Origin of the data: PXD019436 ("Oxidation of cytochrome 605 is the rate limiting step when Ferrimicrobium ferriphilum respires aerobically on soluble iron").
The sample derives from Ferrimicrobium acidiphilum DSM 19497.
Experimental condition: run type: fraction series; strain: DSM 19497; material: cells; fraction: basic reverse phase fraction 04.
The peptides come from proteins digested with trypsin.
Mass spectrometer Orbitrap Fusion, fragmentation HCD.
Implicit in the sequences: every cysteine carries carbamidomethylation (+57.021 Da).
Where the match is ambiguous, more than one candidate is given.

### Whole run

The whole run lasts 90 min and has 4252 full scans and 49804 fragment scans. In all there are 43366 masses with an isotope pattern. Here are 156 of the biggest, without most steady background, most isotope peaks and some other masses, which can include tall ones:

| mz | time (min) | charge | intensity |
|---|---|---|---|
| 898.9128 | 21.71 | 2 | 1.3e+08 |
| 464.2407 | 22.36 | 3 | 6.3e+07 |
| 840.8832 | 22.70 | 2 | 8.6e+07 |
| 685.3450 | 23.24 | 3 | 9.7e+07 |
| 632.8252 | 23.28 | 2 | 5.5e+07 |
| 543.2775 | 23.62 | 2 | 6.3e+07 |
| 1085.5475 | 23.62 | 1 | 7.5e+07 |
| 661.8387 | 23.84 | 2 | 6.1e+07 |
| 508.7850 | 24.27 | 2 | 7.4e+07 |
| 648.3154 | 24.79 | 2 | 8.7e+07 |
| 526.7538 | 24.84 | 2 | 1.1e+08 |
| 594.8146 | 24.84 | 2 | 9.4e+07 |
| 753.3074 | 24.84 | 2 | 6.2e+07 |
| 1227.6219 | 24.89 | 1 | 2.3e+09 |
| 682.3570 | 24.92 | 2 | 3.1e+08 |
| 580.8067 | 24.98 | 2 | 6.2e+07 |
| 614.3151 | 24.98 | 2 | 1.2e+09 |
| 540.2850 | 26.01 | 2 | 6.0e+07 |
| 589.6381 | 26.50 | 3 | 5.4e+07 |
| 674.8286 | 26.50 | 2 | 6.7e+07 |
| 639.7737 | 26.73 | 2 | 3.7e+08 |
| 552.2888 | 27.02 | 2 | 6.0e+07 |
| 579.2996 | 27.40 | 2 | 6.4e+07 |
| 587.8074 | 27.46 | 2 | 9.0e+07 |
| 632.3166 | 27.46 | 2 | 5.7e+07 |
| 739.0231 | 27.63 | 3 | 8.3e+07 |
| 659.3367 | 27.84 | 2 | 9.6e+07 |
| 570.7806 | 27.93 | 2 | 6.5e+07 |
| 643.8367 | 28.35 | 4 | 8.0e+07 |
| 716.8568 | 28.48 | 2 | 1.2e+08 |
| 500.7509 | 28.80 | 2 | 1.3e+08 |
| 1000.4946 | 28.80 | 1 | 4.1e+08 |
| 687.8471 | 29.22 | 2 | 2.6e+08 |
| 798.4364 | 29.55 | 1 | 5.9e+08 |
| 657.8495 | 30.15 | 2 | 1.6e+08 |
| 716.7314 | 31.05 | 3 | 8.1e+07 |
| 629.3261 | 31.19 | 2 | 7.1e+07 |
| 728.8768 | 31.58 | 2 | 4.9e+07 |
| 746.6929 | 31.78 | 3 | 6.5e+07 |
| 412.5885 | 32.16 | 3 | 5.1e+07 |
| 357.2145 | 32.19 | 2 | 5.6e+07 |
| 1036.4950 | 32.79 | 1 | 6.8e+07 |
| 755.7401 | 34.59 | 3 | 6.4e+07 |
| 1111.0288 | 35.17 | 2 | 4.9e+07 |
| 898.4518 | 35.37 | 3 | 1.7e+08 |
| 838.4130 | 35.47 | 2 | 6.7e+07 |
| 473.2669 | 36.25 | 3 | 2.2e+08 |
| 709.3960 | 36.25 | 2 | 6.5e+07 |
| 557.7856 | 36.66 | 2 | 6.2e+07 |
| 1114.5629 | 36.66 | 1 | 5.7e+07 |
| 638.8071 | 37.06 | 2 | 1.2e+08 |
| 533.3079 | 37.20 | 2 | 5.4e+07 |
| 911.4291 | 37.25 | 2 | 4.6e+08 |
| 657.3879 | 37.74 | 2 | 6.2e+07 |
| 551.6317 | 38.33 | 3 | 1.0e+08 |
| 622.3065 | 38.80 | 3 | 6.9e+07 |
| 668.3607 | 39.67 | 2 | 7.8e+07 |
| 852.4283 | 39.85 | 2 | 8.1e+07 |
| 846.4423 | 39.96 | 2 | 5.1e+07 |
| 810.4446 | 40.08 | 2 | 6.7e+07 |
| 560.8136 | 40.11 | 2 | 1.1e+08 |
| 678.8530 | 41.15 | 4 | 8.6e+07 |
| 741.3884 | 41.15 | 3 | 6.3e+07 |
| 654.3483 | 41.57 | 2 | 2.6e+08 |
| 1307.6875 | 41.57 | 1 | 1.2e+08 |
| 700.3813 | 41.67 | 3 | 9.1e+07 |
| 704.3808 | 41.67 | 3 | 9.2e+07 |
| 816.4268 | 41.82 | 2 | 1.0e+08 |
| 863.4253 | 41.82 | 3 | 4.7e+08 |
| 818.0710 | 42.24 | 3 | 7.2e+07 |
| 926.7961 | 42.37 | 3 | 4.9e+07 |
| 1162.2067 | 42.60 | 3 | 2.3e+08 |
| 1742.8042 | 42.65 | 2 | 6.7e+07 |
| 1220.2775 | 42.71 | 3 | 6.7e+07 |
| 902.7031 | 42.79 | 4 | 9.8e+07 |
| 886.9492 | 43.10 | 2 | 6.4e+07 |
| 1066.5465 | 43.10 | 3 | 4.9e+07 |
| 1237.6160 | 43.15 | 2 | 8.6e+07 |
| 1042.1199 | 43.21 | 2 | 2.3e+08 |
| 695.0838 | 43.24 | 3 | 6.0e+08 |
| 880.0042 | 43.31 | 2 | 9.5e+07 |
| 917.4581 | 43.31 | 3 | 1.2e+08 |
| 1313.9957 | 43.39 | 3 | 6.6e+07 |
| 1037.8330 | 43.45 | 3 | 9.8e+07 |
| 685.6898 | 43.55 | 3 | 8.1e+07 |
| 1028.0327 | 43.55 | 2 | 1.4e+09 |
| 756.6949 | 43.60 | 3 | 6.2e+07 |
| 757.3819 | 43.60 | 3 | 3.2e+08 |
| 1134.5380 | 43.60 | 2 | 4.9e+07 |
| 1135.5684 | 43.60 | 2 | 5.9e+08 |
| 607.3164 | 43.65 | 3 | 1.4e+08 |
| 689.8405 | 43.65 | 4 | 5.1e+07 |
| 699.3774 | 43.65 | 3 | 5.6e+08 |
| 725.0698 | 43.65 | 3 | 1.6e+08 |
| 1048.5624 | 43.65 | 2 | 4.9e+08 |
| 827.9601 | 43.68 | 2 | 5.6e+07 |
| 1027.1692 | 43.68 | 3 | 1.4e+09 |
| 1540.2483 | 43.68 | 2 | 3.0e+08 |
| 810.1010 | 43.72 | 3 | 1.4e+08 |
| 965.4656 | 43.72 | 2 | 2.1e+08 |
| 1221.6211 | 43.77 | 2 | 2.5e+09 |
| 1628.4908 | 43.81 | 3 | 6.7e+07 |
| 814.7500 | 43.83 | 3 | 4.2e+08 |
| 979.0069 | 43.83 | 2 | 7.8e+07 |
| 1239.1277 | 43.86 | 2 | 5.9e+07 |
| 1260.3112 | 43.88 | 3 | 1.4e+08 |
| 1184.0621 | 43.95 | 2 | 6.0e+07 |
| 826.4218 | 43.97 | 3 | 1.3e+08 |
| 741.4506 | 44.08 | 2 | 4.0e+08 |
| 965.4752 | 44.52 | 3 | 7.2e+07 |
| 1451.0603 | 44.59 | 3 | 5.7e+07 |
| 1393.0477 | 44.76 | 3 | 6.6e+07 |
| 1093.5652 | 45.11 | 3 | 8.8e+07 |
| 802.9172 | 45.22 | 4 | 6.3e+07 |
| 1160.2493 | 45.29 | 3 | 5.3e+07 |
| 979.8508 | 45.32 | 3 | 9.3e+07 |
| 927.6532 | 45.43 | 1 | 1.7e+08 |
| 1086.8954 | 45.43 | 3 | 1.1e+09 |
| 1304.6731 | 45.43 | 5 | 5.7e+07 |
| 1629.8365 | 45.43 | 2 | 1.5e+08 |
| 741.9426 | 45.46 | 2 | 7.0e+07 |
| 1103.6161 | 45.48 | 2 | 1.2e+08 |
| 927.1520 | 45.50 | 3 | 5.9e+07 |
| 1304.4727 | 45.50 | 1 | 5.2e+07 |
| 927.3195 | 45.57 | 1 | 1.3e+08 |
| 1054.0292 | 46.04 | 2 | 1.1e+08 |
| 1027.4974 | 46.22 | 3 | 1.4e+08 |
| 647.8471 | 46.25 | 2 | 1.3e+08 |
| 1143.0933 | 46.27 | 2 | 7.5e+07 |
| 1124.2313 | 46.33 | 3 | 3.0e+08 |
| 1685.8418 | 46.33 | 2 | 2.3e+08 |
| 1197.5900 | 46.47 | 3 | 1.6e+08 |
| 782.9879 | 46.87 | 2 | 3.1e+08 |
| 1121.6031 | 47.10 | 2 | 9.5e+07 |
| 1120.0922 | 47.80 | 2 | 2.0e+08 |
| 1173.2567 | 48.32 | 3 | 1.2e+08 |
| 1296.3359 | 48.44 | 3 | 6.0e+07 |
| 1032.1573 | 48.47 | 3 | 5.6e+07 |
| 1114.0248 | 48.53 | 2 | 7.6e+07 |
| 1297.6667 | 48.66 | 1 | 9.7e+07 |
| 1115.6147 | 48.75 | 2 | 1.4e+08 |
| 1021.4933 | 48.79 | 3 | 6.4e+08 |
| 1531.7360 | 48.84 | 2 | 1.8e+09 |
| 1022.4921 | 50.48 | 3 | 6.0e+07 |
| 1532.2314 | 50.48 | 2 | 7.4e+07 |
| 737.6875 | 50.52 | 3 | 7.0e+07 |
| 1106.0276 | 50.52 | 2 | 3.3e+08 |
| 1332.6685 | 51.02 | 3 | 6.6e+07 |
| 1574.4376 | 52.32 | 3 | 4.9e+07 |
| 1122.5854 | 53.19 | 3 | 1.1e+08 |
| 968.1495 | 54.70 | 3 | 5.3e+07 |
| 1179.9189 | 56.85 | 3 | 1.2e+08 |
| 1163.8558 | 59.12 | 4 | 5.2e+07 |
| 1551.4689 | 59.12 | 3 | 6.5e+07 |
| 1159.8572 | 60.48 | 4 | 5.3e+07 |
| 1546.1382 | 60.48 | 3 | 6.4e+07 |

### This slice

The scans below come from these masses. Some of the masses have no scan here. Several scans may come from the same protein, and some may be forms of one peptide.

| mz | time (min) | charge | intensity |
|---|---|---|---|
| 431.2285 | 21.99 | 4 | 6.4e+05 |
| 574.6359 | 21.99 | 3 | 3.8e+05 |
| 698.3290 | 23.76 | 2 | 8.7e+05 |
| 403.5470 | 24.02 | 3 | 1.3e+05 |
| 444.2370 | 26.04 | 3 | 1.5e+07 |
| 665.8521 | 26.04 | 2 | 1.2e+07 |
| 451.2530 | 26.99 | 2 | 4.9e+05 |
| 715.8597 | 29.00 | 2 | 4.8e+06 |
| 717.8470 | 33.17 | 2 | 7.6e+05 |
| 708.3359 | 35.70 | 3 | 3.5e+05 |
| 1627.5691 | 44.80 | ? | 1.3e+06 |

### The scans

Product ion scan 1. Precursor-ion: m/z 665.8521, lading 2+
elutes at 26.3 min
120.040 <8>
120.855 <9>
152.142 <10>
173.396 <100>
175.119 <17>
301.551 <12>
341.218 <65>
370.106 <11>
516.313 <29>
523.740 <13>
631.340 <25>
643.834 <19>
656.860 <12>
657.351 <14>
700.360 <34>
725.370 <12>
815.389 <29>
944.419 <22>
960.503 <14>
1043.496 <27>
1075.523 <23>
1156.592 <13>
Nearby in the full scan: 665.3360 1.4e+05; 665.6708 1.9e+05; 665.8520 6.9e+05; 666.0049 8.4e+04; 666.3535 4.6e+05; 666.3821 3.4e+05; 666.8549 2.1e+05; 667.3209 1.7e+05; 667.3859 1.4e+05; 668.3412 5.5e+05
ID: VRDLTDDEVLR
P(correct): 99%
Source protein: Small ribosomal subunit protein uS13 (rpsM, A0A0D8FWZ7)
Ion assignments:
120.040 <8> (unassigned)
120.855 <9> (unassigned)
152.142 <10> (unassigned)
173.396 <100> (unassigned)
175.119 <17> (y1)
301.551 <12> (unassigned)
341.218 <65> (unassigned)
370.106 <11> (unassigned)
516.313 <29> (y4)
523.740 <13> (unassigned)
631.340 <25> (y5)
643.834 <19> (unassigned)
656.860 <12> (unassigned)
657.351 <14> (unassigned)
700.360 <34> (b6)
725.370 <12> (unassigned)
815.389 <29> (b7)
944.419 <22> (unassigned)
960.503 <14> (y8)
1043.496 <27> (b9)
1075.523 <23> (y9)
1156.592 <13> (b10)

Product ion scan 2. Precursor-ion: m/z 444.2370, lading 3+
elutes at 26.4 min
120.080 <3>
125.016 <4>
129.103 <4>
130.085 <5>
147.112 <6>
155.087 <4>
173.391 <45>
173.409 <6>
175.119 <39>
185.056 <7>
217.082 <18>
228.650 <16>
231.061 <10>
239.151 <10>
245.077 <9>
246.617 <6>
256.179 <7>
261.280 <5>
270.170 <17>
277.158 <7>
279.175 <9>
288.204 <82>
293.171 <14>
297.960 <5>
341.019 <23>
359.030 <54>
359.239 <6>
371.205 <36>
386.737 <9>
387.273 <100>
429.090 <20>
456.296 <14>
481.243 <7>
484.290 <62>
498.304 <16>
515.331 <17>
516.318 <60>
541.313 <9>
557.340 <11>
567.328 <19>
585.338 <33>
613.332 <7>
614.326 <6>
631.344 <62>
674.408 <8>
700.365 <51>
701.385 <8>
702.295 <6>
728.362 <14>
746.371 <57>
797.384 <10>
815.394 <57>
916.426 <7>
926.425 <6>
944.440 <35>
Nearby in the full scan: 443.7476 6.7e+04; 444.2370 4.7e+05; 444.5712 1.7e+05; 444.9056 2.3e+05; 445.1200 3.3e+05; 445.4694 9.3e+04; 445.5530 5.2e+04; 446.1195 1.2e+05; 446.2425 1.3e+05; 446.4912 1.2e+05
The same neutral mass as scan 1, in a different charge state and at about the same time. The peaks in common include scan 1's b6, b7, y1, y4 and y5.
ID: VRDLTDDEVLR
P(correct): 99%
Source protein: Small ribosomal subunit protein uS13 (rpsM, A0A0D8FWZ7)
Ion assignments:
120.080 <3> (b2-NH3++)
125.016 <4> (unassigned)
129.103 <4> (unassigned)
130.085 <5> (unassigned)
147.112 <6> (unassigned)
155.087 <4> (unassigned)
173.391 <45> (unassigned)
173.409 <6> (unassigned)
175.119 <39> (y1)
185.056 <7> (unassigned)
217.082 <18> (internal TD)
228.650 <16> (unassigned)
231.061 <10> (internal DD)
239.151 <10> (b2-NH3)
245.077 <9> (internal DE)
246.617 <6> (unassigned)
256.179 <7> (b2)
261.280 <5> (unassigned)
270.170 <17> (unassigned)
277.158 <7> (unassigned)
279.175 <9> (unassigned)
288.204 <82> (y2)
293.171 <14> (b5++)
297.960 <5> (unassigned)
341.019 <23> (unassigned)
359.030 <54> (unassigned)
359.239 <6> (unassigned)
371.205 <36> (b3)
386.737 <9> (unassigned)
387.273 <100> (y3)
429.090 <20> (unassigned)
456.296 <14> (a4)
481.243 <7> (unassigned)
484.290 <62> (b4)
498.304 <16> (y4-H2O)
515.331 <17> (unassigned)
516.318 <60> (y4)
541.313 <9> (unassigned)
557.340 <11> (a5)
567.328 <19> (b5-H2O)
585.338 <33> (b5)
613.332 <7> (y5-H2O)
614.326 <6> (unassigned)
631.344 <62> (y5)
674.408 <8> (unassigned)
700.365 <51> (b6)
701.385 <8> (unassigned)
702.295 <6> (unassigned)
728.362 <14> (y6-H2O)
746.371 <57> (y6)
797.384 <10> (b7-H2O)
815.394 <57> (b7)
916.426 <7> (unassigned)
926.425 <6> (b8-H2O)
944.440 <35> (b8)

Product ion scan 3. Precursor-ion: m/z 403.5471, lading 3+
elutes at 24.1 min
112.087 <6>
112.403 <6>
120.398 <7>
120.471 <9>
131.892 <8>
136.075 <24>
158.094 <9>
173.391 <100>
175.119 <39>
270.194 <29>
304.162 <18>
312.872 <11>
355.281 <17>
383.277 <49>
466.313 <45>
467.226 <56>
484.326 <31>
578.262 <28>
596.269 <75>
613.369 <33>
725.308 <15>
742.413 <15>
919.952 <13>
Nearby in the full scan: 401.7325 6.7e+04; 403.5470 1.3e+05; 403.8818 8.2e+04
ID: RLLTQ(+0.98)EYER
P(correct): 99%
Source protein: Chromosome partition protein Smc (smc1, A0A0D8FW87)
Ion assignments:
112.087 <6> (R-NH3 immonium)
112.403 <6> (unassigned)
120.398 <7> (unassigned)
120.471 <9> (unassigned)
131.892 <8> (unassigned)
136.075 <24> (Y immonium)
158.094 <9> (y1-NH3)
173.391 <100> (unassigned)
175.119 <39> (y1)
270.194 <29> (b2)
304.162 <18> (y2)
312.872 <11> (unassigned)
355.281 <17> (a3)
383.277 <49> (b3)
466.313 <45> (b4-H2O)
467.226 <56> (y3)
484.326 <31> (b4)
578.262 <28> (y4-H2O)
596.269 <75> (y4)
613.369 <33> (b5)
725.308 <15> (y5)
742.413 <15> (b6)
919.952 <13> (unassigned)

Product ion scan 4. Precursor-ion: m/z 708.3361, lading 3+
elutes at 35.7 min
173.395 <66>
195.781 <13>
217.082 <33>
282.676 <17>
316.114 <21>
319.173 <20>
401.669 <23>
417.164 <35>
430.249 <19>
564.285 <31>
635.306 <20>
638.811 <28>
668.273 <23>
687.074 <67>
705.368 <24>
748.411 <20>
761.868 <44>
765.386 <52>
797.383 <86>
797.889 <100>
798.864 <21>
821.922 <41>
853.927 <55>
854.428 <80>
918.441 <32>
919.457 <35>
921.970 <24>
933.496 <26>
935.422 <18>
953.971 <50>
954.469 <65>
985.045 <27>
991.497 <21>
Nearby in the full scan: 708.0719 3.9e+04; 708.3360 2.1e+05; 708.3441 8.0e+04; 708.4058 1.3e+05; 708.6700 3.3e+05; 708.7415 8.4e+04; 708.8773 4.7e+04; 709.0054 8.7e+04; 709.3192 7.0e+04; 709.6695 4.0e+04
ID: TDAELAM(+15.99)VTEELDRVN(+0.98)GSR
P(correct): 80%
Other candidates: none of these (prob. 20%)
Source protein: Chromosome partition protein Smc (smc1, A0A0D8FW87), if the peptide is right
Ion assignments:
173.395 <66> (unassigned)
195.781 <13> (unassigned)
217.082 <33> (b2)
282.676 <17> (unassigned)
316.114 <21> (internal DAE)
319.173 <20> (y3)
401.669 <23> (unassigned)
417.164 <35> (b4)
430.249 <19> (unassigned)
564.285 <31> (unassigned)
635.306 <20> (unassigned)
638.811 <28> (y11++)
668.273 <23> (unassigned)
687.074 <67> (unassigned)
705.368 <24> (unassigned)
748.411 <20> (unassigned)
761.868 <44> (y13++)
765.386 <52> (y14-CH4SO++)
797.383 <86> (y14++)
797.889 <100> (y14++ M+1)
798.864 <21> (unassigned)
821.922 <41> (y15-CH4SO++)
853.927 <55> (y15++)
854.428 <80> (y15++ M+1)
918.441 <32> (y16++)
919.457 <35> (unassigned)
921.970 <24> (y17-CH4SO++)
933.496 <26> (unassigned)
935.422 <18> (unassigned)
953.971 <50> (y17++)
954.469 <65> (y17++ M+1)
985.045 <27> (unassigned)
991.497 <21> (unassigned)

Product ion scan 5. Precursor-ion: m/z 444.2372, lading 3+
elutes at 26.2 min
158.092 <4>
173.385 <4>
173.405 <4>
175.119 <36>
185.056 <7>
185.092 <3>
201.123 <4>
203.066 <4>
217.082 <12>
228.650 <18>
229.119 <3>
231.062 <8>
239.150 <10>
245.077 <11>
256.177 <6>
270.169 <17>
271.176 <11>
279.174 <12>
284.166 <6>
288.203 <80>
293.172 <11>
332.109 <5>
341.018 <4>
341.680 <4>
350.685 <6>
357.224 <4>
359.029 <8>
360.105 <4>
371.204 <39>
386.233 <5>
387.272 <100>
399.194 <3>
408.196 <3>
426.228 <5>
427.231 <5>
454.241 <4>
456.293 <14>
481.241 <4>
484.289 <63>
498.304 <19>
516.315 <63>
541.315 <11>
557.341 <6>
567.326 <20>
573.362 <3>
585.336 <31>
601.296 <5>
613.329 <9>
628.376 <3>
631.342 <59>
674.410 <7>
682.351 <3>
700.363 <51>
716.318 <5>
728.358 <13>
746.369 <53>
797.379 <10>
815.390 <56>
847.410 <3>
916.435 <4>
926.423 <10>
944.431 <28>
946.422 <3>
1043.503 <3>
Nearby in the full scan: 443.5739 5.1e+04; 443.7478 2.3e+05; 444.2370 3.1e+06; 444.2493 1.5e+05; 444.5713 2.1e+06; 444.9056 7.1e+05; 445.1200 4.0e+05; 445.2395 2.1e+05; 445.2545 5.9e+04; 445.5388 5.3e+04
Same neutral mass as scan 1, at another charge and at about the same time. Recurring here: that scan's b6, b7, b9, y1, y4 and y5.
ID: VRDLTDDEVLR
P(correct): 99%
Source protein: Small ribosomal subunit protein uS13 (rpsM, A0A0D8FWZ7)
Ion assignments:
158.092 <4> (y1-NH3)
173.385 <4> (unassigned)
173.405 <4> (unassigned)
175.119 <36> (y1)
185.056 <7> (unassigned)
185.092 <3> (unassigned)
201.123 <4> (internal DL-CO)
203.066 <4> (internal DD-CO)
217.082 <12> (internal TD)
228.650 <18> (unassigned)
229.119 <3> (internal DL)
231.062 <8> (internal DD)
239.150 <10> (b2-NH3)
245.077 <11> (internal DE)
256.177 <6> (b2)
270.169 <17> (unassigned)
271.176 <11> (y2-NH3)
279.174 <12> (unassigned)
284.166 <6> (b5-H2O++)
288.203 <80> (y2)
293.172 <11> (b5++)
332.109 <5> (internal TDD)
341.018 <4> (unassigned)
341.680 <4> (b6-H2O++)
350.685 <6> (b6++)
357.224 <4> (unassigned)
359.029 <8> (unassigned)
360.105 <4> (internal DDE)
371.204 <39> (b3)
386.233 <5> (unassigned)
387.272 <100> (y3)
399.194 <3> (b7-H2O++)
408.196 <3> (b7++)
426.228 <5> (unassigned)
427.231 <5> (unassigned)
454.241 <4> (unassigned)
456.293 <14> (a4)
481.241 <4> (unassigned)
484.289 <63> (b4)
498.304 <19> (y4-H2O)
516.315 <63> (y4)
541.315 <11> (unassigned)
557.341 <6> (a5)
567.326 <20> (b5-H2O)
573.362 <3> (unassigned)
585.336 <31> (b5)
601.296 <5> (unassigned)
613.329 <9> (y5-H2O)
628.376 <3> (unassigned)
631.342 <59> (y5)
674.410 <7> (unassigned)
682.351 <3> (b6-H2O)
700.363 <51> (b6)
716.318 <5> (unassigned)
728.358 <13> (y6-H2O)
746.369 <53> (y6)
797.379 <10> (b7-H2O)
815.390 <56> (b7)
847.410 <3> (y7)
916.435 <4> (a8)
926.423 <10> (b8-H2O)
944.431 <28> (b8)
946.422 <3> (unassigned)
1043.503 <3> (b9)

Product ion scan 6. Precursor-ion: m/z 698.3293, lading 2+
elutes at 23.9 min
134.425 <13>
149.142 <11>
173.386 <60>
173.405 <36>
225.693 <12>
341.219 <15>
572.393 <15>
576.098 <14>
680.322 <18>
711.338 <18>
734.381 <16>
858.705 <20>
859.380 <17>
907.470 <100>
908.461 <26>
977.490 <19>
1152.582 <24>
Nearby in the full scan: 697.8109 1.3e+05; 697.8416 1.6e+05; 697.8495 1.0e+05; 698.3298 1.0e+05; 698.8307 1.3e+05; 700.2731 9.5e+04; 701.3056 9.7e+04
ID: DQSGTPVSSSQFR
P(correct): 75%
Other candidates: none of these (prob. 25%)
Source protein: AhpC/TSA family protein (FEAC_19460, A0A0D8FT96), if the peptide is right
Ion assignments:
134.425 <13> (unassigned)
149.142 <11> (unassigned)
173.386 <60> (unassigned)
173.405 <36> (unassigned)
225.693 <12> (unassigned)
341.219 <15> (unassigned)
572.393 <15> (unassigned)
576.098 <14> (unassigned)
680.322 <18> (unassigned)
711.338 <18> (y6)
734.381 <16> (unassigned)
858.705 <20> (unassigned)
859.380 <17> (b9)
907.470 <100> (y8)
908.461 <26> (unassigned)
977.490 <19> (unassigned)
1152.582 <24> (y11)

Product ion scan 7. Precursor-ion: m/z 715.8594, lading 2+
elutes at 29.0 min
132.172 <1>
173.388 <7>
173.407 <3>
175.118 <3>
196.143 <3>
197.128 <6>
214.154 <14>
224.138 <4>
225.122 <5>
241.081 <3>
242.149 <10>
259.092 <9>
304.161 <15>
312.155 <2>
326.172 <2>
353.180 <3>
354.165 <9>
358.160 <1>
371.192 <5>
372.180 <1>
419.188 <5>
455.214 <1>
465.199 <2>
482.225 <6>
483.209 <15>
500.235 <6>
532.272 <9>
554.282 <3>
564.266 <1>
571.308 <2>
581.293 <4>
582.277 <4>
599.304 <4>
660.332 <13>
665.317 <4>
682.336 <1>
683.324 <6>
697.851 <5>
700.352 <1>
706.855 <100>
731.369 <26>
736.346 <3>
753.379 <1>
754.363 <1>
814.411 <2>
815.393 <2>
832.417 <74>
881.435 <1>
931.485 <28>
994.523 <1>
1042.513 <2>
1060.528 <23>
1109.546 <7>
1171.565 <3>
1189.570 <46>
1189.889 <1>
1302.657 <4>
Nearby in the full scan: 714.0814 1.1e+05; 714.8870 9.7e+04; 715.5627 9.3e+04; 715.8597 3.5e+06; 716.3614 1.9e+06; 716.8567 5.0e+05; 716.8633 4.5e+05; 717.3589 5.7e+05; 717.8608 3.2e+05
ID: QLEEVTAQLDER
P(correct): 99%
Source protein: Chromosome partition protein Smc (smc1, A0A0D8FW87)
Ion assignments:
132.172 <1> (unassigned)
173.388 <7> (unassigned)
173.407 <3> (unassigned)
175.118 <3> (y1)
196.143 <3> (unassigned)
197.128 <6> (unassigned)
214.154 <14> (a2)
224.138 <4> (b2-H2O)
225.122 <5> (b2-NH3)
241.081 <3> (internal EE-H2O)
242.149 <10> (b2)
259.092 <9> (internal EE)
304.161 <15> (y2)
312.155 <2> (unassigned)
326.172 <2> (unassigned)
353.180 <3> (b3-H2O)
354.165 <9> (b3-NH3)
358.160 <1> (internal EEV)
371.192 <5> (b3)
372.180 <1> (unassigned)
419.188 <5> (y3)
455.214 <1> (unassigned)
465.199 <2> (unassigned)
482.225 <6> (b4-H2O)
483.209 <15> (b4-NH3)
500.235 <6> (b4)
532.272 <9> (y4)
554.282 <3> (unassigned)
564.266 <1> (unassigned)
571.308 <2> (a5)
581.293 <4> (b5-H2O)
582.277 <4> (b5-NH3)
599.304 <4> (b5)
660.332 <13> (y5)
665.317 <4> (unassigned)
682.336 <1> (b6-H2O)
683.324 <6> (b6-NH3)
697.851 <5> (unassigned)
700.352 <1> (b6)
706.855 <100> (parent-H2O++)
731.369 <26> (y6)
736.346 <3> (unassigned)
753.379 <1> (b7-H2O)
754.363 <1> (b7-NH3)
814.411 <2> (y7-H2O)
815.393 <2> (y7-NH3)
832.417 <74> (y7)
881.435 <1> (b8-H2O)
931.485 <28> (y8)
994.523 <1> (b9-H2O)
1042.513 <2> (y9-H2O)
1060.528 <23> (y9)
1109.546 <7> (b10-H2O)
1171.565 <3> (y10-H2O)
1189.570 <46> (y10)
1189.889 <1> (unassigned)
1302.657 <4> (y11)

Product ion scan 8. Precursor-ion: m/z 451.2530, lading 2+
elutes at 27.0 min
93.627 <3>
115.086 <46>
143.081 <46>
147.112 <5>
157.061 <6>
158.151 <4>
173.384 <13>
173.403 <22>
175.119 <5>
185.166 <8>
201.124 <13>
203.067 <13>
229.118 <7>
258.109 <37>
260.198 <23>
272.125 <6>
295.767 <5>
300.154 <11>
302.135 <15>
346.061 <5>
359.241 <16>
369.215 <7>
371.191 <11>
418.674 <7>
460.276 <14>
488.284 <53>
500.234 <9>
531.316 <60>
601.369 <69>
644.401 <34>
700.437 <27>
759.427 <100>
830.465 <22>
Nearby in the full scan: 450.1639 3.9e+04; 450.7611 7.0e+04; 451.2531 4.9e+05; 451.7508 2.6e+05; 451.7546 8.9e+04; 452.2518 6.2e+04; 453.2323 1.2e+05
ID: AADLAAQ(+0.98)LK
P(correct): 98%
Source protein: Chromosome partition protein Smc (smc1, A0A0D8FW87)
Ion assignments:
93.627 <3> (unassigned)
115.086 <46> (a2)
143.081 <46> (b2)
147.112 <5> (y1)
157.061 <6> (unassigned)
158.151 <4> (unassigned)
173.384 <13> (unassigned)
173.403 <22> (unassigned)
175.119 <5> (unassigned)
185.166 <8> (unassigned)
201.124 <13> (internal DL-CO)
203.067 <13> (unassigned)
229.118 <7> (internal DL)
258.109 <37> (b3)
260.198 <23> (y2)
272.125 <6> (internal AAQ(+0.98))
295.767 <5> (unassigned)
300.154 <11> (internal ADL)
302.135 <15> (unassigned)
346.061 <5> (unassigned)
359.241 <16> (unassigned)
369.215 <7> (unassigned)
371.191 <11> (b4)
418.674 <7> (unassigned)
460.276 <14> (y4)
488.284 <53> (unassigned)
500.234 <9> (unassigned)
531.316 <60> (y5)
601.369 <69> (unassigned)
644.401 <34> (y6)
700.437 <27> (unassigned)
759.427 <100> (y7)
830.465 <22> (y8)

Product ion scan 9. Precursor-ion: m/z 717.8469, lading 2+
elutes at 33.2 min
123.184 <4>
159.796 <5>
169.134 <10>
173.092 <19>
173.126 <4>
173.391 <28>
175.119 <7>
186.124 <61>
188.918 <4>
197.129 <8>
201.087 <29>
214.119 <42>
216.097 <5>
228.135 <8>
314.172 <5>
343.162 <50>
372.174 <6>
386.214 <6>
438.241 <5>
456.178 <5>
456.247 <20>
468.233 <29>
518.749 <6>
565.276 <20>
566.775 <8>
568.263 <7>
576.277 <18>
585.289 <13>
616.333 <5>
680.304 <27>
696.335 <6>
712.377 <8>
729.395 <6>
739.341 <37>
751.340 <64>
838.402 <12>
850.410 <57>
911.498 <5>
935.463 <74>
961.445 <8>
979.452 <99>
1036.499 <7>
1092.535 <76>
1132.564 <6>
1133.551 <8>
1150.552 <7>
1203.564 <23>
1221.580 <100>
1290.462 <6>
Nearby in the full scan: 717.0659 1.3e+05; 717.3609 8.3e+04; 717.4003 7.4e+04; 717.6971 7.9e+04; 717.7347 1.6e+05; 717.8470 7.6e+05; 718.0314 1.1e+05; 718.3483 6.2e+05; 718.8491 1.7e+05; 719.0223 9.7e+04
ID: NVEIEVADFNER
P(correct): 99%
Source protein: T4-like virus tail tube protein gp19 (FEAC_09130, A0A0D8FVS7)
Ion assignments:
123.184 <4> (unassigned)
159.796 <5> (unassigned)
169.134 <10> (unassigned)
173.092 <19> (unassigned)
173.126 <4> (unassigned)
173.391 <28> (unassigned)
175.119 <7> (y1)
186.124 <61> (a2)
188.918 <4> (unassigned)
197.129 <8> (unassigned)
201.087 <29> (unassigned)
214.119 <42> (b2)
216.097 <5> (unassigned)
228.135 <8> (unassigned)
314.172 <5> (unassigned)
343.162 <50> (b3)
372.174 <6> (unassigned)
386.214 <6> (unassigned)
438.241 <5> (b4-H2O)
456.178 <5> (unassigned)
456.247 <20> (b4)
468.233 <29> (unassigned)
518.749 <6> (unassigned)
565.276 <20> (y4)
566.775 <8> (unassigned)
568.263 <7> (b5-NH3)
576.277 <18> (unassigned)
585.289 <13> (b5)
616.333 <5> (unassigned)
680.304 <27> (y5)
696.335 <6> (unassigned)
712.377 <8> (unassigned)
729.395 <6> (unassigned)
739.341 <37> (unassigned)
751.340 <64> (y6)
838.402 <12> (unassigned)
850.410 <57> (y7)
911.498 <5> (unassigned)
935.463 <74> (unassigned)
961.445 <8> (y8-H2O)
979.452 <99> (y8)
1036.499 <7> (unassigned)
1092.535 <76> (y9)
1132.564 <6> (unassigned)
1133.551 <8> (unassigned)
1150.552 <7> (unassigned)
1203.564 <23> (y10-H2O)
1221.580 <100> (y10)
1290.462 <6> (unassigned)

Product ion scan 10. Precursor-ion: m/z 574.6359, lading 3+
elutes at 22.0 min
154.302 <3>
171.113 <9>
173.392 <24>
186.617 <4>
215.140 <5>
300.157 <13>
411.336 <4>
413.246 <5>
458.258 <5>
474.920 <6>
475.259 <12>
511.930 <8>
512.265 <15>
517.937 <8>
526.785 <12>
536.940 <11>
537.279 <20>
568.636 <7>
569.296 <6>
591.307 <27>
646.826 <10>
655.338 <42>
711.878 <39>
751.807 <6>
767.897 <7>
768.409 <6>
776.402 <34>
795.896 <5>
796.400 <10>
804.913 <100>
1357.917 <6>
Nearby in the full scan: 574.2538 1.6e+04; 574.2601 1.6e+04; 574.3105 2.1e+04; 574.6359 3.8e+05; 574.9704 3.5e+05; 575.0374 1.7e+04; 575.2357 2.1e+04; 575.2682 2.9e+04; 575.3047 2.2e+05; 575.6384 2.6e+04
ID: LGELQEHQEVVERR
P(correct): 99%
Source protein: Chromosome partition protein Smc (smc1, A0A0D8FW87)
Ion assignments:
154.302 <3> (unassigned)
171.113 <9> (b2)
173.392 <24> (unassigned)
186.617 <4> (unassigned)
215.140 <5> (unassigned)
300.157 <13> (b3)
411.336 <4> (unassigned)
413.246 <5> (b4)
458.258 <5> (y7++)
474.920 <6> (y11+++)
475.259 <12> (unassigned)
511.930 <8> (unassigned)
512.265 <15> (unassigned)
517.937 <8> (y12+++)
526.785 <12> (y8++)
536.940 <11> (y13+++)
537.279 <20> (y13+++ M+1)
568.636 <7> (parent-H2O+++)
569.296 <6> (unassigned)
591.307 <27> (y9++)
646.826 <10> (y10-NH3++)
655.338 <42> (y10++)
711.878 <39> (y11++)
751.807 <6> (unassigned)
767.897 <7> (y12-NH3++)
768.409 <6> (unassigned)
776.402 <34> (y12++)
795.896 <5> (unassigned)
796.400 <10> (y13-NH3++)
804.913 <100> (y13++)
1357.917 <6> (unassigned)

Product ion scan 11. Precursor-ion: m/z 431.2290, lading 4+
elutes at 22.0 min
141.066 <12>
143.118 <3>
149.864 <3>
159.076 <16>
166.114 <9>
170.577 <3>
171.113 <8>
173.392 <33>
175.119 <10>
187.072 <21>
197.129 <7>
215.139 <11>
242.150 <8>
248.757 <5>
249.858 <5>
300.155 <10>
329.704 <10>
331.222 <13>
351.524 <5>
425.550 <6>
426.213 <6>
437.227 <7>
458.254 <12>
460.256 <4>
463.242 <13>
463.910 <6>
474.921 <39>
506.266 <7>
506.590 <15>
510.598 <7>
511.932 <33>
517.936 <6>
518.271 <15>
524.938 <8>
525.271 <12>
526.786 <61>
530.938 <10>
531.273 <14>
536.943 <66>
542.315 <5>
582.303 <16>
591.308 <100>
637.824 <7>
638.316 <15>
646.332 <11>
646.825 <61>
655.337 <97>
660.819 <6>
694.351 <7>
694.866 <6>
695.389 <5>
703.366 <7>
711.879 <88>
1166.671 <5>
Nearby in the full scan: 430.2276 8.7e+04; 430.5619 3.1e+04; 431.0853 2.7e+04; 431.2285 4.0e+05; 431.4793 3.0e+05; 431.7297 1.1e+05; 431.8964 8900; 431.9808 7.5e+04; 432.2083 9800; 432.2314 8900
The same neutral mass as scan 10, in a different charge state and at about the same time. The peaks in common include that scan's y7++, y8++, y9++, y10++, y11++, y11+++, y12+++ and y13+++.
ID: LGELQEHQEVVERR
P(correct): 99%
Source protein: Chromosome partition protein Smc (smc1, A0A0D8FW87)
Ion assignments:
141.066 <12> (unassigned)
143.118 <3> (a2)
149.864 <3> (unassigned)
159.076 <16> (internal GE-CO)
166.114 <9> (y2++)
170.577 <3> (unassigned)
171.113 <8> (b2)
173.392 <33> (unassigned)
175.119 <10> (y1)
187.072 <21> (internal GE)
197.129 <7> (unassigned)
215.139 <11> (unassigned)
242.150 <8> (internal LQ)
248.757 <5> (unassigned)
249.858 <5> (unassigned)
300.155 <10> (b3)
329.704 <10> (y5++)
331.222 <13> (y2)
351.524 <5> (y8+++)
425.550 <6> (unassigned)
426.213 <6> (unassigned)
437.227 <7> (y10+++)
458.254 <12> (y7++)
460.256 <4> (unassigned)
463.242 <13> (unassigned)
463.910 <6> (unassigned)
474.921 <39> (y11+++)
506.266 <7> (unassigned)
506.590 <15> (unassigned)
510.598 <7> (unassigned)
511.932 <33> (unassigned)
517.936 <6> (y12+++)
518.271 <15> (y8-NH3++)
524.938 <8> (unassigned)
525.271 <12> (unassigned)
526.786 <61> (y8++)
530.938 <10> (unassigned)
531.273 <14> (unassigned)
536.943 <66> (y13+++)
542.315 <5> (unassigned)
582.303 <16> (y9-H2O++)
591.308 <100> (y9++)
637.824 <7> (unassigned)
638.316 <15> (unassigned)
646.332 <11> (y10-H2O++)
646.825 <61> (y10-NH3++)
655.337 <97> (y10++)
660.819 <6> (unassigned)
694.351 <7> (unassigned)
694.866 <6> (unassigned)
695.389 <5> (unassigned)
703.366 <7> (y11-NH3++)
711.879 <88> (y11++)
1166.671 <5> (unassigned)

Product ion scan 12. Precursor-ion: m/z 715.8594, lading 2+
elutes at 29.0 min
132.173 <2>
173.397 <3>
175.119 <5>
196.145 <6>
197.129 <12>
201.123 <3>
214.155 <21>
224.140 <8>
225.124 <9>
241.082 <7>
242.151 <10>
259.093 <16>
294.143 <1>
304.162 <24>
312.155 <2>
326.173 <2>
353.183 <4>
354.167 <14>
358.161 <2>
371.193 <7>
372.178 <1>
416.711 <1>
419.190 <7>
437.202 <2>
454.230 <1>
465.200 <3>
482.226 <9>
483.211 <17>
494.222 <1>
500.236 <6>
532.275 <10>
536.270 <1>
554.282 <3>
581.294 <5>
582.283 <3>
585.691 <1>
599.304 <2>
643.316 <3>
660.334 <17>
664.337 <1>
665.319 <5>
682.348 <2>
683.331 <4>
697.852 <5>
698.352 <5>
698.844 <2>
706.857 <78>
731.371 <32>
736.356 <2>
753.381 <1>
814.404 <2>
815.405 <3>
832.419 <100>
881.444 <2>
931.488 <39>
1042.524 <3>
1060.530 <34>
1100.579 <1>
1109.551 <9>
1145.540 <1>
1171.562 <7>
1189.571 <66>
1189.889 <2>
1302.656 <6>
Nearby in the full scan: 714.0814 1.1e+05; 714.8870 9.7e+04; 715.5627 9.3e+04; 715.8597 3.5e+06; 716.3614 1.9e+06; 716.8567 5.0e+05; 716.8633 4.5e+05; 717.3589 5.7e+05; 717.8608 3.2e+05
The same precursor as scan 7 and at about the same time. The peaks in common include scan 7's y4, y5, y6, y7, y8, y9, y10 and y11.
ID: QLEEVTAQLDER
P(correct): 99%
Source protein: Chromosome partition protein Smc (smc1, A0A0D8FW87)
Ion assignments:
132.173 <2> (unassigned)
173.397 <3> (unassigned)
175.119 <5> (y1)
196.145 <6> (unassigned)
197.129 <12> (unassigned)
201.123 <3> (internal VT)
214.155 <21> (a2)
224.140 <8> (b2-H2O)
225.124 <9> (b2-NH3)
241.082 <7> (internal EE-H2O)
242.151 <10> (b2)
259.093 <16> (internal EE)
294.143 <1> (unassigned)
304.162 <24> (y2)
312.155 <2> (unassigned)
326.173 <2> (unassigned)
353.183 <4> (b3-H2O)
354.167 <14> (b3-NH3)
358.161 <2> (internal EEV)
371.193 <7> (b3)
372.178 <1> (internal LEE)
416.711 <1> (y7++)
419.190 <7> (y3)
437.202 <2> (unassigned)
454.230 <1> (unassigned)
465.200 <3> (unassigned)
482.226 <9> (b4-H2O)
483.211 <17> (b4-NH3)
494.222 <1> (unassigned)
500.236 <6> (b4)
532.275 <10> (y4)
536.270 <1> (unassigned)
554.282 <3> (unassigned)
581.294 <5> (b5-H2O)
582.283 <3> (b5-NH3)
585.691 <1> (unassigned)
599.304 <2> (b5)
643.316 <3> (unassigned)
660.334 <17> (y5)
664.337 <1> (unassigned)
665.319 <5> (unassigned)
682.348 <2> (b6-H2O)
683.331 <4> (b6-NH3)
697.852 <5> (unassigned)
698.352 <5> (unassigned)
698.844 <2> (unassigned)
706.857 <78> (parent-H2O++)
731.371 <32> (y6)
736.356 <2> (unassigned)
753.381 <1> (b7-H2O)
814.404 <2> (y7-H2O)
815.405 <3> (unassigned)
832.419 <100> (y7)
881.444 <2> (b8-H2O)
931.488 <39> (y8)
1042.524 <3> (y9-H2O)
1060.530 <34> (y9)
1100.579 <1> (unassigned)
1109.551 <9> (b10-H2O)
1145.540 <1> (unassigned)
1171.562 <7> (y10-H2O)
1189.571 <66> (y10)
1189.889 <2> (unassigned)
1302.656 <6> (y11)

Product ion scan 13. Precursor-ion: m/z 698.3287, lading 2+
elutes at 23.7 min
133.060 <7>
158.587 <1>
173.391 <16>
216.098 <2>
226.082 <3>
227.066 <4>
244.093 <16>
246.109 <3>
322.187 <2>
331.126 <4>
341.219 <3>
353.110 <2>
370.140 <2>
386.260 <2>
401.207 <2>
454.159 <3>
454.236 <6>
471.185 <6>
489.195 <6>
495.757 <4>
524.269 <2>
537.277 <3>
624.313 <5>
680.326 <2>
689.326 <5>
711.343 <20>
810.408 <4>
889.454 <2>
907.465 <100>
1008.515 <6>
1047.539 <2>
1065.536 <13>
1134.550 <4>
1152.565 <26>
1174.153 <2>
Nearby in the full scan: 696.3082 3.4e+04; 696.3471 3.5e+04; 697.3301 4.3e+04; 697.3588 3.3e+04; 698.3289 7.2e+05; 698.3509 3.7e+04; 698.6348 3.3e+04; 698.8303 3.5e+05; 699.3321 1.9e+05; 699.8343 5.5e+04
ID: DQSGTPVSSSQFR
P(correct): 99%
Source protein: AhpC/TSA family protein (FEAC_19460, A0A0D8FT96)
Ion assignments:
133.060 <7> (unassigned)
158.587 <1> (unassigned)
173.391 <16> (unassigned)
216.098 <2> (a2)
226.082 <3> (b2-H2O)
227.066 <4> (b2-NH3)
244.093 <16> (b2)
246.109 <3> (internal SGT)
322.187 <2> (y2)
331.126 <4> (b3)
341.219 <3> (unassigned)
353.110 <2> (unassigned)
370.140 <2> (b4-H2O)
386.260 <2> (unassigned)
401.207 <2> (unassigned)
454.159 <3> (unassigned)
454.236 <6> (y8++)
471.185 <6> (b5-H2O)
489.195 <6> (b5)
495.757 <4> (y9-H2O++)
524.269 <2> (y10-H2O++)
537.277 <3> (y4)
624.313 <5> (y5)
680.326 <2> (unassigned)
689.326 <5> (parent-H2O++)
711.343 <20> (y6)
810.408 <4> (y7)
889.454 <2> (y8-H2O)
907.465 <100> (y8)
1008.515 <6> (y9)
1047.539 <2> (unassigned)
1065.536 <13> (y10)
1134.550 <4> (y11-H2O)
1152.565 <26> (y11)
1174.153 <2> (unassigned)

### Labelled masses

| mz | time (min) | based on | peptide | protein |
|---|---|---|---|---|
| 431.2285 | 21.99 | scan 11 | LGELQEHQEVVERR | smc1 |
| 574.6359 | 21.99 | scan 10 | LGELQEHQEVVERR | smc1 |
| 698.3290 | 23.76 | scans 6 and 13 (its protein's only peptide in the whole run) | DQSGTPVSSSQFR | AhpC/TSA family protein (A0A0D8FT96) (rests on one peptide) |
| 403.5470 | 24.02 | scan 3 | RLLTQ(+0.98)EYER | smc1 |
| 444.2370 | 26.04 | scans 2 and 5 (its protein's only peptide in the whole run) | VRDLTDDEVLR | rpsM (rests on one peptide) |
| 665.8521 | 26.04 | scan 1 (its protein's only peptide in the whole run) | VRDLTDDEVLR | rpsM (rests on one peptide) |
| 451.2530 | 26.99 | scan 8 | AADLAAQ(+0.98)LK | smc1 |
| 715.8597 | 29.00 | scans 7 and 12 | QLEEVTAQLDER | smc1 |
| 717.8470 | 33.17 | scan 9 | NVEIEVADFNER | T4-like virus tail tube protein gp19 (A0A0D8FVS7) |
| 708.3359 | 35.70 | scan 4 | TDAELAM(+15.99)VTEELDRVN(+0.98)GSR (uncertain) | smc1, if the peptide is right |
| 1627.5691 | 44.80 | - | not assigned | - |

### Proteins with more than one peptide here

- Scans 3, 7, 8, 10, 11 and 12: 4 peptides of Chromosome partition protein Smc (smc1, A0A0D8FW87). These scans cover residues 255-268, 713-733 and 749-757 of its 1128 residues. Scan 4 may belong here too.